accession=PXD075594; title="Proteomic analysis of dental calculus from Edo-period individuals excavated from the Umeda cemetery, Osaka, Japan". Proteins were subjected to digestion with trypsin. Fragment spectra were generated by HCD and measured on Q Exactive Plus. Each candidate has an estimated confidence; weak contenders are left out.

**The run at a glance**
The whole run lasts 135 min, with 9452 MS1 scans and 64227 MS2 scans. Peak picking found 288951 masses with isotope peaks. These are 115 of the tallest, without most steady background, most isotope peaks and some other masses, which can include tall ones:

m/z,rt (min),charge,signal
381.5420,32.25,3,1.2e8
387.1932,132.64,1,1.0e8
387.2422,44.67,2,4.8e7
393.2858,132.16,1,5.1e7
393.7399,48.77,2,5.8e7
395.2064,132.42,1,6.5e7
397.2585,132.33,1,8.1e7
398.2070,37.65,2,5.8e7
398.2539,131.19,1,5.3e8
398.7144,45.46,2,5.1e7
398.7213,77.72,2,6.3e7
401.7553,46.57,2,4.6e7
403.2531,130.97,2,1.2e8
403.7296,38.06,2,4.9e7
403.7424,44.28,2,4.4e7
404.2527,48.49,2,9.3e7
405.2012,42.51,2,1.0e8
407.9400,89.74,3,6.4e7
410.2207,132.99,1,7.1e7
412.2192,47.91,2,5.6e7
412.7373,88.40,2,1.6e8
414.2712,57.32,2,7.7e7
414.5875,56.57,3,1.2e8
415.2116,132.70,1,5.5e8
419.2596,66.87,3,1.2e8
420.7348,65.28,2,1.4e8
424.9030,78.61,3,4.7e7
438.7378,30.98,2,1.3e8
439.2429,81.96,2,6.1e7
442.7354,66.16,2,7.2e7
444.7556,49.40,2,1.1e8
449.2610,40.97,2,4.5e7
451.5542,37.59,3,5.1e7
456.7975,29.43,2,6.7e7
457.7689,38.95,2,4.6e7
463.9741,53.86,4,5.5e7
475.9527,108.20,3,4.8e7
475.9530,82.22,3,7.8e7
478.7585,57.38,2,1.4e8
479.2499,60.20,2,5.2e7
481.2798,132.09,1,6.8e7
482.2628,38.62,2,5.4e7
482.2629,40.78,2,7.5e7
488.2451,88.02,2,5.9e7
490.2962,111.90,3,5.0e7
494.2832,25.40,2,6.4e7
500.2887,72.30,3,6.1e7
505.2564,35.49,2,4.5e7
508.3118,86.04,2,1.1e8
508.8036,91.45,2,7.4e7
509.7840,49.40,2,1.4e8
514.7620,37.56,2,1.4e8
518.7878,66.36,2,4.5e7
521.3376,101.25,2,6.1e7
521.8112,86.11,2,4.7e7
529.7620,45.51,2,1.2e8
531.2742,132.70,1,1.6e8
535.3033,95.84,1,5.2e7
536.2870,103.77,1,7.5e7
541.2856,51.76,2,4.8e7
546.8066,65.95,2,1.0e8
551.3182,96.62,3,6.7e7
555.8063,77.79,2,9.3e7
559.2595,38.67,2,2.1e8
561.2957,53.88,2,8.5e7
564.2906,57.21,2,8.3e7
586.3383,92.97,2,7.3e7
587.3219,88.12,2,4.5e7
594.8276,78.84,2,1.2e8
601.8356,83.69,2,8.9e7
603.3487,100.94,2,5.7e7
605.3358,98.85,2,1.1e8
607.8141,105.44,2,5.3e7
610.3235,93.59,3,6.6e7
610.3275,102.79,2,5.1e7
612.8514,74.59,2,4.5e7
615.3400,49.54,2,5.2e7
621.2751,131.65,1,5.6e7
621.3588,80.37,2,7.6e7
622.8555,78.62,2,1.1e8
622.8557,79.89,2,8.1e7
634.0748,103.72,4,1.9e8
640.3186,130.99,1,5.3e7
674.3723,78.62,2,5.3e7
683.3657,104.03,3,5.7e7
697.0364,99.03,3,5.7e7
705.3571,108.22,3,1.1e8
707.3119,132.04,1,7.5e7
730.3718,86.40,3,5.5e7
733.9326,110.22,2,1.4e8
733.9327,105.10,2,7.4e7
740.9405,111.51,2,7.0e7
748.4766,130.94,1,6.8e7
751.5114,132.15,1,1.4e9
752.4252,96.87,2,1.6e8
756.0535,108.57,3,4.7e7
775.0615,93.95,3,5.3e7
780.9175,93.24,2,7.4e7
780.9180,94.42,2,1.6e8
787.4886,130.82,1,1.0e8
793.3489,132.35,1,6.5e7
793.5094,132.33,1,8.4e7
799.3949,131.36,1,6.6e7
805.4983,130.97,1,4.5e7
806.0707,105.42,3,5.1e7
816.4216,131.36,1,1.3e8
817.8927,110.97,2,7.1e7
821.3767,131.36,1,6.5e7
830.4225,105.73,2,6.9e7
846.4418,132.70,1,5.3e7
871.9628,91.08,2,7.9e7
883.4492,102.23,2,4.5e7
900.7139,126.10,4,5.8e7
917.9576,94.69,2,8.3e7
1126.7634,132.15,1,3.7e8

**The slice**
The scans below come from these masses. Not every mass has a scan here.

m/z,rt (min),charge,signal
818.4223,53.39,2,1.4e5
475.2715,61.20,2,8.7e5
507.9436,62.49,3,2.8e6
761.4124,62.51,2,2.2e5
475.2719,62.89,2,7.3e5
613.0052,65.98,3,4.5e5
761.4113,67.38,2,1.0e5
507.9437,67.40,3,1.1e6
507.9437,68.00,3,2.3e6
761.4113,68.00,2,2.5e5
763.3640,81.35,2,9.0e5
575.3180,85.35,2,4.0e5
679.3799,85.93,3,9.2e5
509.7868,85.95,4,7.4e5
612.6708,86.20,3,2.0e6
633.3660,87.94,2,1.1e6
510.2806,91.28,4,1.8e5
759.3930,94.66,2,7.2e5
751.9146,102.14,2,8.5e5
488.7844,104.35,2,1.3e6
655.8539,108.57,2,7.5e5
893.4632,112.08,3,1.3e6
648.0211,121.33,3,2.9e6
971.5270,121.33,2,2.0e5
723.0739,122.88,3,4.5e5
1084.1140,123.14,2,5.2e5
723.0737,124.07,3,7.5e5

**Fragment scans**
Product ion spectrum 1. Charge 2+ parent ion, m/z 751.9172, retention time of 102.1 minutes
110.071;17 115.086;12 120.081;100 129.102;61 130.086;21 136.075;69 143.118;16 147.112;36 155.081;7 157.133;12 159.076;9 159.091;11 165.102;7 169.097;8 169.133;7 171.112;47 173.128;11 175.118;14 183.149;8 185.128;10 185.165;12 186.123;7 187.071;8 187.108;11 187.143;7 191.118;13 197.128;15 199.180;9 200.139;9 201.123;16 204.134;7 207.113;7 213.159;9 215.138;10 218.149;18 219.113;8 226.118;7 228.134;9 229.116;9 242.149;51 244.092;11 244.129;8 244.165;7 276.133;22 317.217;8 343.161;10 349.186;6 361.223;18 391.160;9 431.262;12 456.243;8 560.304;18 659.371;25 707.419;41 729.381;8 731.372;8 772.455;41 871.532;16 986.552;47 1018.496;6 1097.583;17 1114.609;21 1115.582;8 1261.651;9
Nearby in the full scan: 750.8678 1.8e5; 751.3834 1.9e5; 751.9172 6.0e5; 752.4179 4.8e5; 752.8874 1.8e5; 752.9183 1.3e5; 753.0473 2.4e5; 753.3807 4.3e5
Best candidate: LGAFQDVLVENVAK (confidence 99%)
Annotated peaks: y(1)+ = 147.112 | y(2)+ = 218.149 | y(3)+ = 317.217 | y(4)+ = 431.262 | y(5)+ = 560.304 | y(6)+ = 659.371 | y(7)+ = 772.455 | y(8)+ = 871.532 | y(9)+ = 986.552 | y(10)+ = 1114.609 | b(2)+ = 171.112 | b(3)+ = 242.149 | b(7)+ = 731.372 | y(1)-H2O+ = 129.102 | y(1)-NH3+ = 130.086 | y(2)-H2O+ = 200.139 | y(2)-NH3+ = 201.123 | y(10)-NH3+ = 1097.583 | a(2)+ = 143.118 | int(VL-CO) = 185.165 | int(AF-CO) = 191.118 | int(VL) = 213.159 | int(AF) = 219.113 | int(VE) = 229.116 | int(QD) = 244.092 | int(FQ) = 276.133 | int(QDV) = 343.161 | int(FQD) = 391.160 | int(QDVL) = 456.243 | immonium F = 120.081

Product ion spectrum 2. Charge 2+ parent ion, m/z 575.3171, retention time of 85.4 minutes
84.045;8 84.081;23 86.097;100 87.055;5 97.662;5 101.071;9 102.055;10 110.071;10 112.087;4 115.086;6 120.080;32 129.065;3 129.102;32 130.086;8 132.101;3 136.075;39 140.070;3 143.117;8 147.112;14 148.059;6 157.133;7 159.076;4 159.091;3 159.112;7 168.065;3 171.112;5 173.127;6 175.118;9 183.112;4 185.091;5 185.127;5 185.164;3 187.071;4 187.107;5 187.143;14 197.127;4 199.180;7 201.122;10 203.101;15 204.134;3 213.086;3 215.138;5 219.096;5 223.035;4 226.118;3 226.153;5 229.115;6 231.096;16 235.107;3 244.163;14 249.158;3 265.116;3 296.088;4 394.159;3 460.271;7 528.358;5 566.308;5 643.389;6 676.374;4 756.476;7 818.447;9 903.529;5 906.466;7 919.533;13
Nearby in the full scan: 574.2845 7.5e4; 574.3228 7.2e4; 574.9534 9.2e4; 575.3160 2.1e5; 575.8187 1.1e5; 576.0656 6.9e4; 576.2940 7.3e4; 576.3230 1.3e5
Best candidate: TEYLDRKPK (confidence 99%)
Annotated peaks: y(1)+ = 147.112 | y(2)+ = 244.163 | y(4)+ = 528.358 | y(5)+ = 643.389 | y(6)+ = 756.476 | y(7)+ = 919.533 | y(7)++ = 460.271 | b(2)+ = 231.096 | b(3)+ = 394.159 | b(7)+ = 906.466 | y(1)-H2O+ = 129.102 | y(1)-NH3+ = 130.086 | y(2)-H2O+ = 226.153 | b(2)-H2O+ = 213.086 | a(2)+ = 203.101 | p-H2O++ = 566.308 | int(LD-CO) = 201.122 | int(LD) = 229.115 | immonium E-H2O = 84.045 | immonium K-NH3 = 84.081 | immonium L/I = 86.097 | immonium E = 102.055 | immonium R-NH3 = 112.087 | immonium Y = 136.075

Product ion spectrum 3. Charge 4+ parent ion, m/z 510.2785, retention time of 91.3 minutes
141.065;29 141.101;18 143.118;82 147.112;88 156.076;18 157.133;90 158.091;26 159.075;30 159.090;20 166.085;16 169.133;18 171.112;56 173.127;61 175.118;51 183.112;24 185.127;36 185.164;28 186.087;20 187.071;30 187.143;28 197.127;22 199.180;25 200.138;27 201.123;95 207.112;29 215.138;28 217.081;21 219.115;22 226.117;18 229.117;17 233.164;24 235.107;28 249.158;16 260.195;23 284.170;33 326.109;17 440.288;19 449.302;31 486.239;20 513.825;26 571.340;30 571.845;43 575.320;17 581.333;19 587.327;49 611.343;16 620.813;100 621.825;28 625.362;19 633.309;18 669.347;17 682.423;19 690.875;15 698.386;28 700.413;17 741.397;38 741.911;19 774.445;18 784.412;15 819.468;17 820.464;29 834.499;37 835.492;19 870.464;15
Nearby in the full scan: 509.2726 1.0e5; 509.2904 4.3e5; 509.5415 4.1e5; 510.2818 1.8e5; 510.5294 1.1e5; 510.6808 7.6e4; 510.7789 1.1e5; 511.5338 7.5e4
Best candidate: ADLSGITGARN(+0.98)LAVSQ(+0.98)VVHK (confidence 60%)
Annotated peaks: y(1)+ = 147.112 | y(2)+ = 284.170 | y(5)+ = 611.343 | y(6)+ = 698.386 | y(13)++ = 690.875 | y(14)++ = 741.397 | b(2)+ = 187.071 | a(2)+ = 159.075

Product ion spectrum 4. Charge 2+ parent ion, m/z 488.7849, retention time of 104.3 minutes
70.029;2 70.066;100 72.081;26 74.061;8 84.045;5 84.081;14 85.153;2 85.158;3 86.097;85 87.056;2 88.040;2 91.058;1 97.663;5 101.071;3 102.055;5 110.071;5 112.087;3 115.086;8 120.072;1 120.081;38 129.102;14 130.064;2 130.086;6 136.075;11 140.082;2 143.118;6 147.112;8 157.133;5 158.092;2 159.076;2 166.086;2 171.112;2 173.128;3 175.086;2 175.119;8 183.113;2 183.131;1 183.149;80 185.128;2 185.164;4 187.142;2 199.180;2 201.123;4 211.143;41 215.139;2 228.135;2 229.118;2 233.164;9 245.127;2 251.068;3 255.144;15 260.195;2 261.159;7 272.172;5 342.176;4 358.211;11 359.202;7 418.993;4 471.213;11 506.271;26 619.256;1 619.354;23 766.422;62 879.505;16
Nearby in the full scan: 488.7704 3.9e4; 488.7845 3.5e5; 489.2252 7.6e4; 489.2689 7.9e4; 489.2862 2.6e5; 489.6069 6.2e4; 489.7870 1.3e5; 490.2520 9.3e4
Best candidate: PLFIFSPR (confidence 99%)
Annotated peaks: y(1)+ = 175.119 | y(2)+ = 272.172 | y(3)+ = 359.202 | y(4)+ = 506.271 | y(5)+ = 619.354 | y(6)+ = 766.422 | y(7)+ = 879.505 | b(2)+ = 211.143 | b(3)+ = 358.211 | y(1)-NH3+ = 158.092 | y(2)-NH3+ = 255.144 | y(3)-NH3+ = 342.176 | y(4)-NH3++ = 245.127 | a(2)+ = 183.149 | int(LF-CO) = 233.164 | int(LF) = 261.159 | immonium P = 70.066 | immonium L/I = 86.097 | immonium R-NH3 = 112.087 | immonium F = 120.081

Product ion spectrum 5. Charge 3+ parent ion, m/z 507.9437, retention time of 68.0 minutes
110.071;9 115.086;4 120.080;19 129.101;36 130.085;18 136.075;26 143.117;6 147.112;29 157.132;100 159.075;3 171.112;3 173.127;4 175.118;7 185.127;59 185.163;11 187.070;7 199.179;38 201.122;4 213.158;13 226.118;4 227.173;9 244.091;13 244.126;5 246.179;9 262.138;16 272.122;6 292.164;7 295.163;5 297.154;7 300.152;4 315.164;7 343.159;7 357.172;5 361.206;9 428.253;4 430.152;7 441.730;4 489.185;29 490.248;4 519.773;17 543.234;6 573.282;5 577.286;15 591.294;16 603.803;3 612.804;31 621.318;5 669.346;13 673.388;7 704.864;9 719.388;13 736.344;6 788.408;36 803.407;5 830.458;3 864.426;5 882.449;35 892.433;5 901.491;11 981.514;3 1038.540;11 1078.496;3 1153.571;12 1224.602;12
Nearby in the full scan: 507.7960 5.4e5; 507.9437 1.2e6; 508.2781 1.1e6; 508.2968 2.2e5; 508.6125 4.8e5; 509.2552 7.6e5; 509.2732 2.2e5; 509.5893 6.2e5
Best candidate: LAIAN(+0.98)GVYKTEVDK (confidence 99%)
Annotated peaks: y(1)+ = 147.112 | y(2)+ = 262.138 | y(3)+ = 361.206 | y(4)+ = 490.248 | y(5)+ = 591.294 | y(6)+ = 719.388 | y(7)+ = 882.449 | y(7)++ = 441.730 | y(8)+ = 981.514 | y(9)+ = 1038.540 | y(9)++ = 519.773 | y(10)+ = 1153.571 | y(10)++ = 577.286 | y(11)+ = 1224.602 | y(11)++ = 612.804 | y(12)++ = 669.346 | y(13)++ = 704.864 | b(2)+ = 185.127 | y(1)-H2O+ = 129.101 | y(1)-NH3+ = 130.085 | y(2)-H2O+ = 244.126 | y(5)-H2O+ = 573.282 | y(11)-H2O++ = 603.803 | a(2)+ = 157.132 | int(AN(+0.98)-CO) = 159.075 | int(AN(+0.98)) = 187.070 | int(AN(+0.98)G) = 244.091 | int(N(+0.98)GV) = 272.122 | int(YK) = 292.164 | int(IAN(+0.98)) = 300.152 | int(AN(+0.98)GV) = 343.159 | int(IAN(+0.98)G) = 357.172 | immonium Y = 136.075

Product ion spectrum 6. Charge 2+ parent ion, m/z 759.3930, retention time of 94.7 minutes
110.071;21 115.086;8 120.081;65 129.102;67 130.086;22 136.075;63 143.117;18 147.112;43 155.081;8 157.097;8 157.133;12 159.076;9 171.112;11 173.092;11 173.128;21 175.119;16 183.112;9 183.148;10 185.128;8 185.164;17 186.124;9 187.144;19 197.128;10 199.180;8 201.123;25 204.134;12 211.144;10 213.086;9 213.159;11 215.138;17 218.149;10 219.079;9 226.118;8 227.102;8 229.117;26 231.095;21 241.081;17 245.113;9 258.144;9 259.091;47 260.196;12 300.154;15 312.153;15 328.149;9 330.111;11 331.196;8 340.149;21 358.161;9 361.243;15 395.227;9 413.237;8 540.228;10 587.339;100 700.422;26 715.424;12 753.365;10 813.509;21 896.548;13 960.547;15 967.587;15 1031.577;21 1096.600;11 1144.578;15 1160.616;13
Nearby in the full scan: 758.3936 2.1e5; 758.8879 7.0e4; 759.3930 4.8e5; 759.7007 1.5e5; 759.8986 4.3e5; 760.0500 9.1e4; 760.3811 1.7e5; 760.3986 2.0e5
Best candidate: EEVEAM(+15.99)LLPETLK (confidence 99%)
Annotated peaks: y(1)+ = 147.112 | y(2)+ = 260.196 | y(3)+ = 361.243 | y(5)+ = 587.339 | y(6)+ = 700.422 | y(7)+ = 813.509 | y(8)+ = 960.547 | y(9)+ = 1031.577 | y(10)+ = 1160.616 | b(2)+ = 259.091 | b(3)+ = 358.161 | y(1)-H2O+ = 129.102 | y(1)-NH3+ = 130.086 | y(8)-CH4SO+ = 896.548 | b(2)-H2O+ = 241.081 | b(3)-H2O+ = 340.149 | b(5)-H2O+ = 540.228 | a(2)+ = 231.095 | int(VEA) = 300.154 | int(PET) = 328.149

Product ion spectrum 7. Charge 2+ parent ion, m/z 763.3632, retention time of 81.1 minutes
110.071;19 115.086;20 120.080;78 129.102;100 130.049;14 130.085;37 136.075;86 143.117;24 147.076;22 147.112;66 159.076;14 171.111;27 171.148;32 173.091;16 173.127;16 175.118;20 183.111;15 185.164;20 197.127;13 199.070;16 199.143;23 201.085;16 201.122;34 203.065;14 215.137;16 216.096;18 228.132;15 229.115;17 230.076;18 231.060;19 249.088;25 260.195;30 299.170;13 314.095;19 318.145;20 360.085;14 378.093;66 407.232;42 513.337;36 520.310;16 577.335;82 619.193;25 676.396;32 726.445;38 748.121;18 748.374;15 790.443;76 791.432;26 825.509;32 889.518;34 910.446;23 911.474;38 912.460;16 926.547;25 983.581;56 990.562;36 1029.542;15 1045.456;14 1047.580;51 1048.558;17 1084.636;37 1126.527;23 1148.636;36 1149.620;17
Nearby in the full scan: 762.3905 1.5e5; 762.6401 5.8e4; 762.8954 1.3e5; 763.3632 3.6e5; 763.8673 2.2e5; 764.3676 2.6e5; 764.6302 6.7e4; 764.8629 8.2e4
Best candidate: DDM(+15.99)TGTVNVGLM(+15.99)LK (confidence 99%)
Annotated peaks: y(1)+ = 147.112 | y(2)+ = 260.195 | y(3)+ = 407.232 | y(4)+ = 520.310 | y(5)+ = 577.335 | y(6)+ = 676.396 | y(7)+ = 790.443 | y(8)+ = 889.518 | y(9)+ = 990.562 | y(10)+ = 1047.580 | y(11)+ = 1148.636 | b(2)+ = 231.060 | b(3)+ = 378.093 | y(1)-H2O+ = 129.102 | y(1)-NH3+ = 130.085 | y(5)-CH4SO+ = 513.337 | y(7)-CH4SO+ = 726.445 | y(8)-CH4SO+ = 825.509 | y(10)-CH4SO+ = 983.581 | y(11)-CH4SO+ = 1084.636 | b(3)-CH4SO+ = 314.095 | b(3)-H2O+ = 360.085 | b(6)-H2O+ = 619.193 | a(2)+ = 203.065 | int(GLM(+15.99)) = 318.145

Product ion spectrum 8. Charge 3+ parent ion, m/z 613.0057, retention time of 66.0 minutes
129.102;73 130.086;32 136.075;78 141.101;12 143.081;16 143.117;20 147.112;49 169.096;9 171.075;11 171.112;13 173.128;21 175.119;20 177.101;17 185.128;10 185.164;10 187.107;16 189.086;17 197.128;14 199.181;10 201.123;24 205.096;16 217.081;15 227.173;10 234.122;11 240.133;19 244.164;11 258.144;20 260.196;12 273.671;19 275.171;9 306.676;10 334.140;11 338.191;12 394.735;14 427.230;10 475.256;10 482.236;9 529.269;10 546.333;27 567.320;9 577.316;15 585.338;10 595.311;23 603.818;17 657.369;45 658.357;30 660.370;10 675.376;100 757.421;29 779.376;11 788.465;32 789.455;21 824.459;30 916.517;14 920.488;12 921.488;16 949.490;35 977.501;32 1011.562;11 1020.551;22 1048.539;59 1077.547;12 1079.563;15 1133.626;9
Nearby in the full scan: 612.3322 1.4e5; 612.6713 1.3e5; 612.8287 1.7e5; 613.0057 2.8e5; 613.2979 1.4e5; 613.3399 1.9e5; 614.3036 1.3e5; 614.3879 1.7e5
Best candidate: STAERIVYGALEGVRSK with an M+1 precursor (confidence 99%)
Annotated peaks: y(1)+ = 147.112 | y(5)+ = 546.333 | y(5)++ = 273.671 | y(6)+ = 675.376 | y(6)++ = 338.191 | y(7)+ = 788.465 | y(7)++ = 394.735 | y(9)+ = 916.517 | y(15)++ = 824.459 | b(2)+ = 189.086 | b(6)+ = 658.357 | b(7)+ = 757.421 | b(8)+ = 920.488 | b(9)+ = 977.501 | b(10)+ = 1048.539 | y(1)-H2O+ = 129.102 | y(1)-NH3+ = 130.086 | y(6)-H2O+ = 657.369 | b(2)-H2O+ = 171.075 | a(10)+ = 1020.551 | int(AL) = 185.128 | immonium Y = 136.075 | b(8)+ isotope = 921.488

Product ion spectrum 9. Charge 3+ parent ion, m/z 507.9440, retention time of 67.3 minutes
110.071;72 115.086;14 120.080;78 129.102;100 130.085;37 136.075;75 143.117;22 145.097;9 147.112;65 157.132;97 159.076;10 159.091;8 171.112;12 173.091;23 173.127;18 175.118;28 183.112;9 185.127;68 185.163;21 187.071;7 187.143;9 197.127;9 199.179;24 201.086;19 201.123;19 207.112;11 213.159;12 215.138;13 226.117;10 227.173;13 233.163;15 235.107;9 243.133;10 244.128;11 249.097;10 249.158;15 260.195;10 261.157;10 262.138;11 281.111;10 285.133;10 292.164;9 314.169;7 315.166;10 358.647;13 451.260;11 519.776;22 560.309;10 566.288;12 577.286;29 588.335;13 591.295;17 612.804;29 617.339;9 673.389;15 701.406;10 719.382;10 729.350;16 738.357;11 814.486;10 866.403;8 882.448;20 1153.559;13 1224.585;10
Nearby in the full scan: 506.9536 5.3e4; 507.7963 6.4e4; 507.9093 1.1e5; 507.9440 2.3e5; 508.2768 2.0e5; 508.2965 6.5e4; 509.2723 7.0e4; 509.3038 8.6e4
Same precursor as scan 5. Shared peaks include that scan's y(2)+, y(5)+, y(6)+, y(7)+, y(9)++, y(10)+, y(10)++ and y(11)++.
Best candidate: LAIAN(+0.98)GVYKTEVDK (confidence 90%)
Annotated peaks: y(1)+ = 147.112 | y(2)+ = 262.138 | y(5)+ = 591.295 | y(6)+ = 719.382 | y(7)+ = 882.448 | y(9)++ = 519.776 | y(10)+ = 1153.559 | y(10)++ = 577.286 | y(11)++ = 612.804 | b(2)+ = 185.127 | y(1)-H2O+ = 129.102 | y(1)-NH3+ = 130.085 | y(2)-H2O+ = 244.128 | a(2)+ = 157.132 | immonium Y = 136.075

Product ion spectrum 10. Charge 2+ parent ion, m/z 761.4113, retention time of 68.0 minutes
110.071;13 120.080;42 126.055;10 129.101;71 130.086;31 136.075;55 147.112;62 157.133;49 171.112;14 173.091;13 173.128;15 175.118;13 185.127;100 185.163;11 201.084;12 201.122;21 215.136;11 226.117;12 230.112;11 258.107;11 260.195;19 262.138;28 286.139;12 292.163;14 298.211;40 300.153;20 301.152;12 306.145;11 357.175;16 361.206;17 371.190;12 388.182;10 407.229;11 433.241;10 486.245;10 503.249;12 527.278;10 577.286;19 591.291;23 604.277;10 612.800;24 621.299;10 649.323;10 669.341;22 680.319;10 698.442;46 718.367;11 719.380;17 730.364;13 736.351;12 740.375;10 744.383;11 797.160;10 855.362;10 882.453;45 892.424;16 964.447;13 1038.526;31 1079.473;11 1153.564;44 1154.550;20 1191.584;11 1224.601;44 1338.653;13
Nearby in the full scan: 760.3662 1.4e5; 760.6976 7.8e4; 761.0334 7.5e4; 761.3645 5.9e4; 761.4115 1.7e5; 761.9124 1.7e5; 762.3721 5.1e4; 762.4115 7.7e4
The same neutral mass as scan 5, in a different charge state and at about the same time. The peaks in common include that scan's y(6)+, y(7)+, y(9)+, y(10)+, y(10)++, y(11)+, y(11)++ and y(12)++.
Best candidate: LAIAN(+0.98)GVYKTEVDK (confidence 99%)
Annotated peaks: y(1)+ = 147.112 | y(2)+ = 262.138 | y(3)+ = 361.206 | y(5)+ = 591.291 | y(6)+ = 719.380 | y(7)+ = 882.453 | y(9)+ = 1038.526 | y(10)+ = 1153.564 | y(10)++ = 577.286 | y(11)+ = 1224.601 | y(11)++ = 612.800 | y(12)++ = 669.341 | b(2)+ = 185.127 | b(3)+ = 298.211 | y(1)-H2O+ = 129.101 | y(1)-NH3+ = 130.086 | a(2)+ = 157.133 | int(YK) = 292.163 | int(IAN(+0.98)) = 300.153 | int(IAN(+0.98)G) = 357.175 | int(AIAN(+0.98)) = 371.190 | immonium Y = 136.075

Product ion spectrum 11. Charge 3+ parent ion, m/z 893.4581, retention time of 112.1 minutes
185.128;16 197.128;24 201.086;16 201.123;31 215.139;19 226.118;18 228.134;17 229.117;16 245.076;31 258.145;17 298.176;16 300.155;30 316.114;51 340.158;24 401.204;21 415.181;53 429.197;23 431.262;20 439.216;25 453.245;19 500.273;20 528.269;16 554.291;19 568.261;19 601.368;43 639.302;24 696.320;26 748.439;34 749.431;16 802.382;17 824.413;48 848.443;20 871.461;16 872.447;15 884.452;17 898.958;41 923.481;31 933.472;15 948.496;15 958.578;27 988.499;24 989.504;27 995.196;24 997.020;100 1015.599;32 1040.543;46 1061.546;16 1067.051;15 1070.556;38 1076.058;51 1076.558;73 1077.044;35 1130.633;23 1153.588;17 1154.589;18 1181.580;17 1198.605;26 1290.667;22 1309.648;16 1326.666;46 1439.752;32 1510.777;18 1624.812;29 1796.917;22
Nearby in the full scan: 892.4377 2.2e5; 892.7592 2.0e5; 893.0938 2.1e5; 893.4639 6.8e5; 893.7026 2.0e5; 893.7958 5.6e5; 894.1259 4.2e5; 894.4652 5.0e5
Best candidate: VAEDIASPVTANAIQQFVKQEYEK (confidence 99%)
Annotated peaks: y(3)+ = 439.216 | y(4)+ = 568.261 | y(5)+ = 696.320 | y(6)+ = 824.413 | y(7)+ = 923.481 | y(8)+ = 1070.556 | y(9)+ = 1198.605 | y(10)+ = 1326.666 | y(11)+ = 1439.752 | y(12)+ = 1510.777 | y(13)+ = 1624.812 | y(14)++ = 848.443 | y(15)+ = 1796.917 | y(15)++ = 898.958 | y(16)++ = 948.496 | y(17)++ = 997.020 | y(18)++ = 1040.543 | y(19)++ = 1076.058 | b(3)+ = 300.155 | b(4)+ = 415.181 | b(5)+ = 528.269 | y(2)-H2O+ = 258.145 | y(7)-H2O++ = 453.245 | y(9)-NH3+ = 1181.580 | y(10)-NH3+ = 1309.648 | y(17)-NH3++ = 988.499 | y(19)-H2O++ = 1067.051 | a(5)+ = 500.273 | int(IA) = 185.128 | int(PV) = 197.128 | int(AE) = 201.086 | int(VT) = 201.123 | int(DI) = 229.117 | int(ED) = 245.076 | int(PVT) = 298.176 | int(AED) = 316.114 | int(AEDI) = 429.197 | int(PVTANA) = 554.291 | y(19)++ isotope = 1076.558

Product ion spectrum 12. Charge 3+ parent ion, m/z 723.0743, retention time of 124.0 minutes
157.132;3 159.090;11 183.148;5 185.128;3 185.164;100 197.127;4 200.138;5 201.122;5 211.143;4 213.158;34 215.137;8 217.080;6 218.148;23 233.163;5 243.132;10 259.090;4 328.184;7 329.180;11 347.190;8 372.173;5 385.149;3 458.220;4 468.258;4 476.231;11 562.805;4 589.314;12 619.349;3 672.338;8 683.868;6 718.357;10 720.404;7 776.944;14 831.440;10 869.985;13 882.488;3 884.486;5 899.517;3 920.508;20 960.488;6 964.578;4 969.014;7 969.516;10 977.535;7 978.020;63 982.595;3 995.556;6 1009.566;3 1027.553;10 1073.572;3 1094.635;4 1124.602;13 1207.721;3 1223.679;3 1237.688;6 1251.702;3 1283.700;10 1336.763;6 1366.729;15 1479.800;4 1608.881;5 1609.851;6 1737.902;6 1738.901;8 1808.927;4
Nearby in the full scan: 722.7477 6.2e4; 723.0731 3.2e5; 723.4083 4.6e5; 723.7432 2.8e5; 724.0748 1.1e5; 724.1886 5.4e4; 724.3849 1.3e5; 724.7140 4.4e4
Best candidate: LVDTWLRPLLEIEIEQ(+0.98)AK (confidence 99%)
Annotated peaks: y(2)+ = 218.148 | y(3)+ = 347.190 | y(4)+ = 476.231 | y(5)+ = 589.314 | y(6)+ = 718.357 | y(7)+ = 831.440 | y(8)+ = 960.488 | y(9)+ = 1073.572 | y(11)+ = 1283.700 | y(12)++ = 720.404 | y(13)++ = 776.944 | y(14)++ = 869.985 | y(15)++ = 920.508 | y(16)++ = 978.020 | y(17)++ = 1027.553 | b(2)+ = 213.158 | b(3)+ = 328.184 | b(7)+ = 884.486 | b(9)+ = 1094.635 | b(10)+ = 1207.721 | b(11)+ = 1336.763 | y(2)-H2O+ = 200.138 | y(2)-NH3+ = 201.122 | y(3)-H2O+ = 329.180 | y(4)-H2O+ = 458.220 | y(16)-H2O++ = 969.014 | y(16)-NH3++ = 969.516 | a(2)+ = 185.164 | int(PL-CO) = 183.148 | int(PL) = 211.143 | int(LE-CO) = 215.137 | int(DT) = 217.080 | int(LE) = 243.132 | int(EQ(+0.98)) = 259.090 | int(EIE) = 372.173 | immonium W = 159.090

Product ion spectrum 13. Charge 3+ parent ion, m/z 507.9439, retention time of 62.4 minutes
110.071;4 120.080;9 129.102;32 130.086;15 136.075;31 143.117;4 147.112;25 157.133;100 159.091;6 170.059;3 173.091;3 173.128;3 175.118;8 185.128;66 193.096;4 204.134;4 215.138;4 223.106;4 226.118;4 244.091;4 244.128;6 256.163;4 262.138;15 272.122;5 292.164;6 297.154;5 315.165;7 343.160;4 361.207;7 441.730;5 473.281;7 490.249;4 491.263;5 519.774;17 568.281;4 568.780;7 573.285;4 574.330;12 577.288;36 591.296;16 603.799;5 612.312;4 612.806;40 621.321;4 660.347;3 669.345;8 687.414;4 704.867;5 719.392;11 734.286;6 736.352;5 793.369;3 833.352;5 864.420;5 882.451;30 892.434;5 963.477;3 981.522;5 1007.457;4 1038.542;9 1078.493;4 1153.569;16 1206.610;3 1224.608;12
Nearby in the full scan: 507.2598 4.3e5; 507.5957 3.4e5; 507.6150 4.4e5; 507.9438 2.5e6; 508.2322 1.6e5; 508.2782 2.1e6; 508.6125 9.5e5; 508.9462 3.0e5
The same precursor as scan 9, but 5 min earlier. Recurring here: scan 9's y(2)+, y(5)+, y(6)+, y(7)+, y(9)++, y(10)+, y(10)++ and y(11)++.
Best candidate: LAIAN(+0.98)GVYKTEVDK (confidence 99%)
Annotated peaks: y(1)+ = 147.112 | y(2)+ = 262.138 | y(3)+ = 361.207 | y(4)+ = 490.249 | y(5)+ = 591.296 | y(6)+ = 719.392 | y(7)+ = 882.451 | y(7)++ = 441.730 | y(8)+ = 981.522 | y(8)++ = 491.263 | y(9)+ = 1038.542 | y(9)++ = 519.774 | y(10)+ = 1153.569 | y(10)++ = 577.288 | y(11)+ = 1224.608 | y(11)++ = 612.806 | y(12)++ = 669.345 | y(13)++ = 704.867 | b(2)+ = 185.128 | y(1)-H2O+ = 129.102 | y(1)-NH3+ = 130.086 | y(2)-H2O+ = 244.128 | y(5)-H2O+ = 573.285 | y(10)-H2O++ = 568.281 | y(10)-NH3++ = 568.780 | y(11)-H2O++ = 603.799 | y(12)-H2O++ = 660.347 | a(2)+ = 157.133 | int(AN(+0.98)G) = 244.091 | int(AIA) = 256.163 | int(N(+0.98)GV) = 272.122 | int(YK) = 292.164 | int(AN(+0.98)GV) = 343.160 | immonium Y = 136.075

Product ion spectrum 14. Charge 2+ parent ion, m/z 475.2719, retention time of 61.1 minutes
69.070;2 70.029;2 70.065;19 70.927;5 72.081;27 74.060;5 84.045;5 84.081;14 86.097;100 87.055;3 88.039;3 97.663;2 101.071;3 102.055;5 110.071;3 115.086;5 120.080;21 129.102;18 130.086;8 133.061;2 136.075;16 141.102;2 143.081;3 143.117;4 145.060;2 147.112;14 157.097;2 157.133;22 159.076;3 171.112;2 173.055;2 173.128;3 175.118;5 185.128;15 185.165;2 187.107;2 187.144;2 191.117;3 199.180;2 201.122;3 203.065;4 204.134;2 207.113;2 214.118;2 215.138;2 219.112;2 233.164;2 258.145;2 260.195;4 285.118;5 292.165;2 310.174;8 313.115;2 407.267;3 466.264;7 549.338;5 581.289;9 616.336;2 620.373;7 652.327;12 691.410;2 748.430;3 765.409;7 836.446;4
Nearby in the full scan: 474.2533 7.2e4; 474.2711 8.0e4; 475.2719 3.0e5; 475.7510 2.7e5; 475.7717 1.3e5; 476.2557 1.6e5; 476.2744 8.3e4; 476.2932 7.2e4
Compared with scan 10, the neutral mass is about 572.28 Da lighter. The peaks in common include scan 10's b(2)+ and y(1)+. Shifted by that mass: that scan's y(7)+ to 310.174 (y(2)+ here), y(10)+ to 581.289 (y(5)+ here), y(11)+ to 652.327 (y(6)+ here).
Best candidate: LAIAN(+0.98)GVYK (confidence 99%)
Annotated peaks: y(1)+ = 147.112 | y(2)+ = 310.174 | y(4)+ = 466.264 | y(5)+ = 581.289 | y(6)+ = 652.327 | y(7)+ = 765.409 | y(8)+ = 836.446 | b(2)+ = 185.128 | y(1)-H2O+ = 129.102 | y(1)-NH3+ = 130.086 | y(2)-H2O+ = 292.165 | a(2)+ = 157.133 | int(N(+0.98)G-CO) = 145.060 | int(GV) = 157.097 | int(N(+0.98)G) = 173.055 | immonium V = 72.081 | immonium K-NH3 = 84.081 | immonium L/I = 86.097 | immonium Y = 136.075

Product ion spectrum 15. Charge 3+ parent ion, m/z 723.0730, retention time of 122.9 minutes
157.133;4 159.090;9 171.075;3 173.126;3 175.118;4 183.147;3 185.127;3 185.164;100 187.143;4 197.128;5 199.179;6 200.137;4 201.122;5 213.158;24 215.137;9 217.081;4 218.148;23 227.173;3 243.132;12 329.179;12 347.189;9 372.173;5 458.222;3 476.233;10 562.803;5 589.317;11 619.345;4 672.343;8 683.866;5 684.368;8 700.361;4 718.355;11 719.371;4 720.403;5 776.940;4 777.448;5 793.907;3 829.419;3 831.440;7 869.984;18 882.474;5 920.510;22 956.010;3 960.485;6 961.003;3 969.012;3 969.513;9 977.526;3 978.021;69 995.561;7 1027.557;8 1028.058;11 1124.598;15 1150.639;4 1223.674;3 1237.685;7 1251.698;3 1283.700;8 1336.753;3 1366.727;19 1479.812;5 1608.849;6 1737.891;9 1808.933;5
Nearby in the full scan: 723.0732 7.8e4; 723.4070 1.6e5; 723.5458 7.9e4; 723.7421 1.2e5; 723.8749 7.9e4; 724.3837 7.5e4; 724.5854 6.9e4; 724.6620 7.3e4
Same precursor as scan 12. The peaks in common include scan 12's y(8)+, y(11)+, y(12)++, y(13)++, y(14)++, y(15)++, y(16)++ and y(17)++.
Best candidate: LVDTWLRPLLEIEIEQ(+0.98)AK (confidence 99%)
Annotated peaks: y(2)+ = 218.148 | y(3)+ = 347.189 | y(4)+ = 476.233 | y(5)+ = 589.317 | y(6)+ = 718.355 | y(7)+ = 831.440 | y(8)+ = 960.485 | y(11)+ = 1283.700 | y(12)++ = 720.403 | y(13)++ = 776.940 | y(14)++ = 869.984 | y(15)++ = 920.510 | y(16)++ = 978.021 | y(17)++ = 1027.557 | b(2)+ = 213.158 | b(11)+ = 1336.753 | y(2)-H2O+ = 200.137 | y(2)-NH3+ = 201.122 | y(3)-H2O+ = 329.179 | y(4)-H2O+ = 458.222 | y(16)-H2O++ = 969.012 | y(16)-NH3++ = 969.513 | a(2)+ = 185.164 | int(LL-CO) = 199.179 | int(LE-CO) = 215.137 | int(DT) = 217.081 | int(LL) = 227.173 | int(LE) = 243.132 | int(EIE) = 372.173 | immonium W = 159.090 | y(13)++ isotope = 777.448 | y(17)++ isotope = 1028.058

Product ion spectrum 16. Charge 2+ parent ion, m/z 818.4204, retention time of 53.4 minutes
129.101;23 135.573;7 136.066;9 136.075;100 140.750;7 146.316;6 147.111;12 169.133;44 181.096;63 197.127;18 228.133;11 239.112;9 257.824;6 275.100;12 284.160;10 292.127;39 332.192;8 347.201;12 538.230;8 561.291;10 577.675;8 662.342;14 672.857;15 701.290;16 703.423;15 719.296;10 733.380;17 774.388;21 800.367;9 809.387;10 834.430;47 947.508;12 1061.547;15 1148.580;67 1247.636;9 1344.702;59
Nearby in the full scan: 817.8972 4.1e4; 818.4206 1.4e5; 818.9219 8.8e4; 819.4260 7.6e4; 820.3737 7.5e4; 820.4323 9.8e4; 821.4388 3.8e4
Best candidate: YQPVSNLTATTQGQK (confidence 99%)
Annotated peaks: y(1)+ = 147.111 | y(3)+ = 332.192 | y(5)+ = 561.291 | y(6)+ = 662.342 | y(7)+ = 733.380 | y(8)+ = 834.430 | y(9)+ = 947.508 | y(10)+ = 1061.547 | y(11)+ = 1148.580 | y(12)+ = 1247.636 | y(13)+ = 1344.702 | y(13)++ = 672.857 | b(2)+ = 292.127 | y(1)-H2O+ = 129.101 | b(2)-NH3+ = 275.100 | int(PV-CO) = 169.133 | int(PV) = 197.127 | int(NL) = 228.133 | int(PVS) = 284.160 | immonium Y = 136.075

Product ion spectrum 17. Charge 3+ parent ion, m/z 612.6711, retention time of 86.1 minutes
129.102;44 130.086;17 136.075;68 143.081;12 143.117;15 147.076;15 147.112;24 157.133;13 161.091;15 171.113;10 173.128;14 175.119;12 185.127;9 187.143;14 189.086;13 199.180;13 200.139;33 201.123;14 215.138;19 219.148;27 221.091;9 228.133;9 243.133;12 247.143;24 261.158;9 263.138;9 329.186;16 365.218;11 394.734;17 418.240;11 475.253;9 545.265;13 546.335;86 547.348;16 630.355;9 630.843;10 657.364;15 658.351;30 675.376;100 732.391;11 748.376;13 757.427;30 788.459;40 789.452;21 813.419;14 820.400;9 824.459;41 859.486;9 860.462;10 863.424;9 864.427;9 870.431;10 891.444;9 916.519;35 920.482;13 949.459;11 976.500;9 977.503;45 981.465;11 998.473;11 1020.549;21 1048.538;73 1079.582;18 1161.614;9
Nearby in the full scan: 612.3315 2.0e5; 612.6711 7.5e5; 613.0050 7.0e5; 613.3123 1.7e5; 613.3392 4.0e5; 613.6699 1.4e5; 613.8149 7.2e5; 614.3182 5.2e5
Best candidate: STAERIVYGALEGVRSK (confidence 99%)
Annotated peaks: y(1)+ = 147.112 | y(5)+ = 546.335 | y(6)+ = 675.376 | y(7)+ = 788.459 | y(7)++ = 394.734 | y(9)+ = 916.519 | y(10)+ = 1079.582 | y(15)++ = 824.459 | b(2)+ = 189.086 | b(5)+ = 545.265 | b(6)+ = 658.351 | b(8)+ = 920.482 | b(9)+ = 977.503 | b(10)+ = 1048.538 | b(11)+ = 1161.614 | y(1)-H2O+ = 129.102 | y(1)-NH3+ = 130.086 | y(6)-H2O+ = 657.364 | y(6)-H2O++ = 329.186 | a(2)+ = 161.091 | a(6)+ = 630.355 | a(10)+ = 1020.549 | int(AL-CO) = 157.133 | int(AL) = 185.127 | int(LE-CO) = 215.138 | int(YG) = 221.091 | int(LE) = 243.133 | int(VY) = 263.138 | immonium Y = 136.075

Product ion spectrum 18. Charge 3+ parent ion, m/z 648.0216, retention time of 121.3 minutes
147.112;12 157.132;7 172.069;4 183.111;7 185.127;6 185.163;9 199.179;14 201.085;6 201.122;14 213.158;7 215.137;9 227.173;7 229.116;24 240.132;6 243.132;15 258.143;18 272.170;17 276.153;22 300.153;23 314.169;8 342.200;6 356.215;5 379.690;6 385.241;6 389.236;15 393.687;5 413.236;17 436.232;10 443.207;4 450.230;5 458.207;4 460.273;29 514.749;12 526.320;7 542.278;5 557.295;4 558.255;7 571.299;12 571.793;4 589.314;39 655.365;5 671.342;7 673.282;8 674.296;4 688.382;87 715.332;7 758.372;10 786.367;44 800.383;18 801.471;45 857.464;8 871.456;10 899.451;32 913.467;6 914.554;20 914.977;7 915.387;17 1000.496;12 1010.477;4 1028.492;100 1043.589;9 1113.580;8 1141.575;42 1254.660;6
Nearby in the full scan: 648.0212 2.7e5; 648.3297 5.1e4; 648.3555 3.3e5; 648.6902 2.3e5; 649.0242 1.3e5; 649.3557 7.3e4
Best candidate: LDSNREALELIVEAIEK (confidence 99%)
Annotated peaks: y(1)+ = 147.112 | y(2)+ = 276.153 | y(3)+ = 389.236 | y(4)+ = 460.273 | y(5)+ = 589.314 | y(6)+ = 688.382 | y(7)+ = 801.471 | y(8)+ = 914.554 | y(9)+ = 1043.589 | y(15)++ = 857.464 | y(16)++ = 914.977 | b(2)+ = 229.116 | b(6)+ = 715.332 | b(7)+ = 786.367 | b(7)++ = 393.687 | b(8)+ = 899.451 | b(8)++ = 450.230 | b(9)+ = 1028.492 | b(9)++ = 514.749 | b(10)+ = 1141.575 | b(11)+ = 1254.660 | y(2)-H2O+ = 258.143 | b(9)-H2O+ = 1010.477 | a(2)+ = 201.122 | a(7)+ = 758.372 | a(8)+ = 871.456 | a(9)+ = 1000.496 | a(10)+ = 1113.580 | int(AL-CO) = 157.132 | int(AL) = 185.127 | int(IV-CO) = 185.163 | int(LI-CO) = 199.179 | int(EA) = 201.085 | int(IV) = 213.158 | int(LE-CO) = 215.137 | int(LI) = 227.173 | int(LE) = 243.132 | int(VEA) = 300.153 | int(EAL) = 314.169 | int(IVE) = 342.200 | int(LEL) = 356.215 | int(IVEA) = 413.236 | int(EALE) = 443.207

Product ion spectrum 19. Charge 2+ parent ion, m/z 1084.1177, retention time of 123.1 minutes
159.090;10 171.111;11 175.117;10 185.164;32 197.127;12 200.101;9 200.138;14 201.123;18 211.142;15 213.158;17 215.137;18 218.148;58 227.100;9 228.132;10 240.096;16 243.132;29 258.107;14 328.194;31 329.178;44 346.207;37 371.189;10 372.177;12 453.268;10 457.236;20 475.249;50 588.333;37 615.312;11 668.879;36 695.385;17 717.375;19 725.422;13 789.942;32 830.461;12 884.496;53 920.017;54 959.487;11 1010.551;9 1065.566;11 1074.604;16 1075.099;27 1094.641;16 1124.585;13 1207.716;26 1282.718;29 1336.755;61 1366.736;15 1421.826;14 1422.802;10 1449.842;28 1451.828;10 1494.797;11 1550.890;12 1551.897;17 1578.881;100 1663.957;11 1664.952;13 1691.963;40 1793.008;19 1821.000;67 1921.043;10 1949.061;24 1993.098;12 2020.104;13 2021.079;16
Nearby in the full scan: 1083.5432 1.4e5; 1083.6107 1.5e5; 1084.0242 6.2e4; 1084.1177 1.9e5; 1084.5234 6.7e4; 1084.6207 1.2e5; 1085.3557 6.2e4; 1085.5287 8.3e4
Best candidate: LVDTWLRPLLEIEIEQAK with an M+1 precursor (confidence 99%)
Annotated peaks: y(2)+ = 218.148 | y(3)+ = 346.207 | y(4)+ = 475.249 | y(5)+ = 588.333 | y(6)+ = 717.375 | y(7)+ = 830.461 | y(8)+ = 959.487 | y(11)+ = 1282.718 | y(13)+ = 1551.897 | y(15)++ = 920.017 | b(2)+ = 213.158 | b(5)+ = 615.312 | b(7)+ = 884.496 | b(9)+ = 1094.641 | b(10)+ = 1207.716 | b(11)+ = 1336.755 | b(11)++ = 668.879 | b(12)+ = 1449.842 | b(12)++ = 725.422 | b(13)+ = 1578.881 | b(13)++ = 789.942 | b(14)+ = 1691.963 | b(15)+ = 1821.000 | b(16)+ = 1949.061 | b(17)+ = 2020.104 | b(17)++ = 1010.551 | y(2)-H2O+ = 200.138 | y(2)-NH3+ = 201.123 | y(3)-H2O+ = 328.194 | y(3)-NH3+ = 329.178 | y(4)-H2O+ = 457.236 | a(2)+ = 185.164 | a(13)+ = 1550.890 | a(15)+ = 1793.008 | p-H2O++ = 1074.604 | p-NH3++ = 1075.099 | int(QA) = 200.101 | int(PL) = 211.142 | int(LE-CO) = 215.137 | int(EQ-H2O) = 240.096 | int(LE) = 243.132 | int(EQ) = 258.107 | int(IEQ) = 371.189 | int(EIE) = 372.177 | int(PLLE) = 453.268 | immonium W = 159.090

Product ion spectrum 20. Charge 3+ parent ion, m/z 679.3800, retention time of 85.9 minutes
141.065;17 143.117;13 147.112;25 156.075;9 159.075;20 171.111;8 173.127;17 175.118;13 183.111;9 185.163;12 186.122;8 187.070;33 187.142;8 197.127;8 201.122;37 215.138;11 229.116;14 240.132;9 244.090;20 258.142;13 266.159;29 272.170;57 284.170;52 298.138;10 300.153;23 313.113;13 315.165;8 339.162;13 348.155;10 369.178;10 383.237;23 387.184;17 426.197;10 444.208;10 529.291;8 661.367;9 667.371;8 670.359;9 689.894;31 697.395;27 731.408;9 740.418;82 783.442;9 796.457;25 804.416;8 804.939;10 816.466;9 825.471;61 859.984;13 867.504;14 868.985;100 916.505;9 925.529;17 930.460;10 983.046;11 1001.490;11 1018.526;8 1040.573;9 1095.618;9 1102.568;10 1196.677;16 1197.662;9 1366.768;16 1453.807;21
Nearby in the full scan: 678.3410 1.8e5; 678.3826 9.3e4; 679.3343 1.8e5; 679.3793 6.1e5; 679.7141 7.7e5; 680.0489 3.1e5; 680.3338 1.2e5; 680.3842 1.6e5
Best candidate: ADLSGITGARNLAVSQVVHK (confidence 99%)
Annotated peaks: y(1)+ = 147.112 | y(2)+ = 284.170 | y(3)+ = 383.237 | y(6)+ = 697.395 | y(7)+ = 796.457 | y(8)+ = 867.504 | y(13)++ = 689.894 | y(14)++ = 740.418 | y(16)++ = 825.471 | y(17)++ = 868.985 | y(18)++ = 925.529 | y(19)++ = 983.046 | b(2)+ = 187.070 | b(3)+ = 300.153 | b(4)+ = 387.184 | b(5)+ = 444.208 | b(14)++ = 670.359 | y(2)-H2O+ = 266.159 | y(14)-H2O++ = 731.408 | y(16)-H2O++ = 816.466 | y(17)-H2O++ = 859.984 | b(4)-H2O+ = 369.178 | b(5)-H2O+ = 426.197 | b(14)-H2O++ = 661.367 | a(2)+ = 159.075 | int(GI-CO) = 143.117 | int(GI) = 171.111 | int(LS-CO) = 173.127 | int(LS-H2O) = 183.111 | int(IT-CO) = 187.142 | int(IT-H2O) = 197.127 | int(LS) = 201.122 | int(IT) = 215.138 | int(DL) = 229.116 | int(LSG-H2O) = 240.132 | int(LSG) = 258.142 | int(VSQ) = 315.165

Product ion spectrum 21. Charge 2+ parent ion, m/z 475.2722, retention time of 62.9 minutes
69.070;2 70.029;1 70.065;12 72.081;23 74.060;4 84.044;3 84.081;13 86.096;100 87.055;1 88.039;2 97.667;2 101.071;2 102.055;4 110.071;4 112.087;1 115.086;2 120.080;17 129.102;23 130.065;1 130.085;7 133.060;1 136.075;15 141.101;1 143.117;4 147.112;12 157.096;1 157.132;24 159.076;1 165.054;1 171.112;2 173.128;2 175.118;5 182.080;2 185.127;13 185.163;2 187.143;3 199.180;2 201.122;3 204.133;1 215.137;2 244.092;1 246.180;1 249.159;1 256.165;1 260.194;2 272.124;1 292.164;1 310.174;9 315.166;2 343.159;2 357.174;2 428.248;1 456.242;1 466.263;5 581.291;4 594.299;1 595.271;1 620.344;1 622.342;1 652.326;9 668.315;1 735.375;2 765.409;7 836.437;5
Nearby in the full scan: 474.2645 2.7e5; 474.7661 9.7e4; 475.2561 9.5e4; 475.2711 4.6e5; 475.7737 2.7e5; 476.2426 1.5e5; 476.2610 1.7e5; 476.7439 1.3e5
The same precursor as scan 14, but 2 min later. Recurring here: scan 14's b(2)+, y(1)+, y(2)+, y(4)+, y(5)+, y(6)+ and y(7)+.
Best candidate: LAIAN(+0.98)GVYK (confidence 99%)
Annotated peaks: y(1)+ = 147.112 | y(2)+ = 310.174 | y(4)+ = 466.263 | y(5)+ = 581.291 | y(6)+ = 652.326 | y(7)+ = 765.409 | b(2)+ = 185.127 | y(1)-H2O+ = 129.102 | y(1)-NH3+ = 130.085 | y(2)-H2O+ = 292.164 | a(2)+ = 157.132 | int(GV) = 157.096 | int(AN(+0.98)G) = 244.092 | int(AIA) = 256.165 | int(N(+0.98)GV) = 272.124 | int(AN(+0.98)GV) = 343.159 | int(IAN(+0.98)G) = 357.174 | immonium V = 72.081 | immonium K-NH3 = 84.081 | immonium L/I = 86.096 | immonium Y = 136.075

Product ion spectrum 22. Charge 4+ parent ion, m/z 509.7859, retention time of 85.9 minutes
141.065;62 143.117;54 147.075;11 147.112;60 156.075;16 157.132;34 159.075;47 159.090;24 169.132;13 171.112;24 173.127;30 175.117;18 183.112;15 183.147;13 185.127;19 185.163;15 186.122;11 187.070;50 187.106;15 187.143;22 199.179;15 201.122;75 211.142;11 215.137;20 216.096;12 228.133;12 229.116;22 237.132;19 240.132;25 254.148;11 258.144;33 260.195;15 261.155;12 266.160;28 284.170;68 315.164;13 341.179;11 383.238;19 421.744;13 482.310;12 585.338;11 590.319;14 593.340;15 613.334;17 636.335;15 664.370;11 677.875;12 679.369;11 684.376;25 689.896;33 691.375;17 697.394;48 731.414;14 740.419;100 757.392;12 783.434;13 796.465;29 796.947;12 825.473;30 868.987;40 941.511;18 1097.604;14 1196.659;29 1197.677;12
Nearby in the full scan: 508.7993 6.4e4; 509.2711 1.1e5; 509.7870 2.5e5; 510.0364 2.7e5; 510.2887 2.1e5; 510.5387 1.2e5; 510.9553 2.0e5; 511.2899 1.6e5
Same neutral mass as scan 20, in a different charge state and at about the same time. The peaks in common include that scan's y(2)+, y(3)+, y(6)+, y(7)+, y(13)++, y(14)++, y(16)++ and y(17)++.
Best candidate: ADLSGITGARNLAVSQVVHK (confidence 99%)
Annotated peaks: y(1)+ = 147.112 | y(2)+ = 284.170 | y(3)+ = 383.238 | y(4)+ = 482.310 | y(6)+ = 697.394 | y(7)+ = 796.465 | y(7)+++ = 266.160 | y(13)++ = 689.896 | y(14)++ = 740.419 | y(16)++ = 825.473 | y(17)++ = 868.987 | b(2)+ = 187.070 | y(5)-NH3+ = 593.340 | y(14)-H2O++ = 731.414 | a(2)+ = 159.075 | int(LSG-H2O) = 240.132 | int(LSG) = 258.144 | int(VSQ) = 315.164

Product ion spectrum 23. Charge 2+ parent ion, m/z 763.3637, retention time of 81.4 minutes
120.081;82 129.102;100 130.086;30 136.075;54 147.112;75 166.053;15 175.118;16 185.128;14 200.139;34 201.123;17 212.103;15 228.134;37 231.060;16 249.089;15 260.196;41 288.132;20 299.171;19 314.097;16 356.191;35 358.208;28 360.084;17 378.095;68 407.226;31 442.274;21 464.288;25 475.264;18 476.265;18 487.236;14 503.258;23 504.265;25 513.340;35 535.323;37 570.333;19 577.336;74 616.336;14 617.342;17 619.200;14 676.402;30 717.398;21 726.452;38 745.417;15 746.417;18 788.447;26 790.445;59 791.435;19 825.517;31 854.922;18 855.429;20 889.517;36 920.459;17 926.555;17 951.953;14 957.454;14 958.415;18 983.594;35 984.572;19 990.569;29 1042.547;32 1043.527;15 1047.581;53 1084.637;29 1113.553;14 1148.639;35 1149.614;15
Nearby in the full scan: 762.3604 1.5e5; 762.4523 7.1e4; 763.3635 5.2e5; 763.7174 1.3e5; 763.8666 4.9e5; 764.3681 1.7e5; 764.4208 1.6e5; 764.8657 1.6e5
The same precursor as scan 7 and at about the same time. The peaks in common include that scan's y(3)+, y(5)+, y(6)+, y(7)+, y(8)+, y(9)+, y(10)+ and y(11)+.
Best candidate: DDM(+15.99)TGTVNVGLM(+15.99)LK (confidence 99%)
Annotated peaks: y(1)+ = 147.112 | y(2)+ = 260.196 | y(3)+ = 407.226 | y(5)+ = 577.336 | y(6)+ = 676.402 | y(7)+ = 790.445 | y(8)+ = 889.517 | y(9)+ = 990.569 | y(10)+ = 1047.581 | y(11)+ = 1148.639 | b(2)+ = 231.060 | b(3)+ = 378.095 | y(1)-H2O+ = 129.102 | y(1)-NH3+ = 130.086 | y(5)-CH4SO+ = 513.340 | y(7)-CH4SO+ = 726.452 | y(8)-CH4SO+ = 825.517 | y(11)-CH4SO+ = 1084.637 | b(3)-CH4SO+ = 314.097 | b(3)-H2O+ = 360.084 | b(6)-H2O+ = 619.200

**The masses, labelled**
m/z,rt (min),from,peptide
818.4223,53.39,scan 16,YQPVSNLTATTQGQK
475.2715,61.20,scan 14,LAIAN(+0.98)GVYK
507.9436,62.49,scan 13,LAIAN(+0.98)GVYKTEVDK
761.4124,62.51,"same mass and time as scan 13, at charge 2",LAIAN(+0.98)GVYKTEVDK
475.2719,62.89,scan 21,LAIAN(+0.98)GVYK
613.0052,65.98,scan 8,STAERIVYGALEGVRSK with an M+1 precursor
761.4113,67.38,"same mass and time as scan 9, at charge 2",LAIAN(+0.98)GVYKTEVDK
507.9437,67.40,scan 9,LAIAN(+0.98)GVYKTEVDK
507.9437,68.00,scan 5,LAIAN(+0.98)GVYKTEVDK
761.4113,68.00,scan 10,LAIAN(+0.98)GVYKTEVDK
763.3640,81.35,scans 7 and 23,DDM(+15.99)TGTVNVGLM(+15.99)LK
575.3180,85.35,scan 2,TEYLDRKPK
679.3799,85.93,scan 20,ADLSGITGARNLAVSQVVHK
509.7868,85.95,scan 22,ADLSGITGARNLAVSQVVHK
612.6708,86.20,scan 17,STAERIVYGALEGVRSK
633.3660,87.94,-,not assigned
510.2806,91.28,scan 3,ADLSGITGARN(+0.98)LAVSQ(+0.98)VVHK (uncertain)
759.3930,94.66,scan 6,EEVEAM(+15.99)LLPETLK
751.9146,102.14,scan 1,LGAFQDVLVENVAK
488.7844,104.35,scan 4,PLFIFSPR
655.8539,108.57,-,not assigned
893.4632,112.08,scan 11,VAEDIASPVTANAIQQFVKQEYEK
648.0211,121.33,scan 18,LDSNREALELIVEAIEK
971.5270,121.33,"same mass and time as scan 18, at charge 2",LDSNREALELIVEAIEK
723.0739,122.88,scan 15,LVDTWLRPLLEIEIEQ(+0.98)AK
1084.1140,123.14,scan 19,LVDTWLRPLLEIEIEQAK with an M+1 precursor
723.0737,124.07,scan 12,LVDTWLRPLLEIEIEQ(+0.98)AK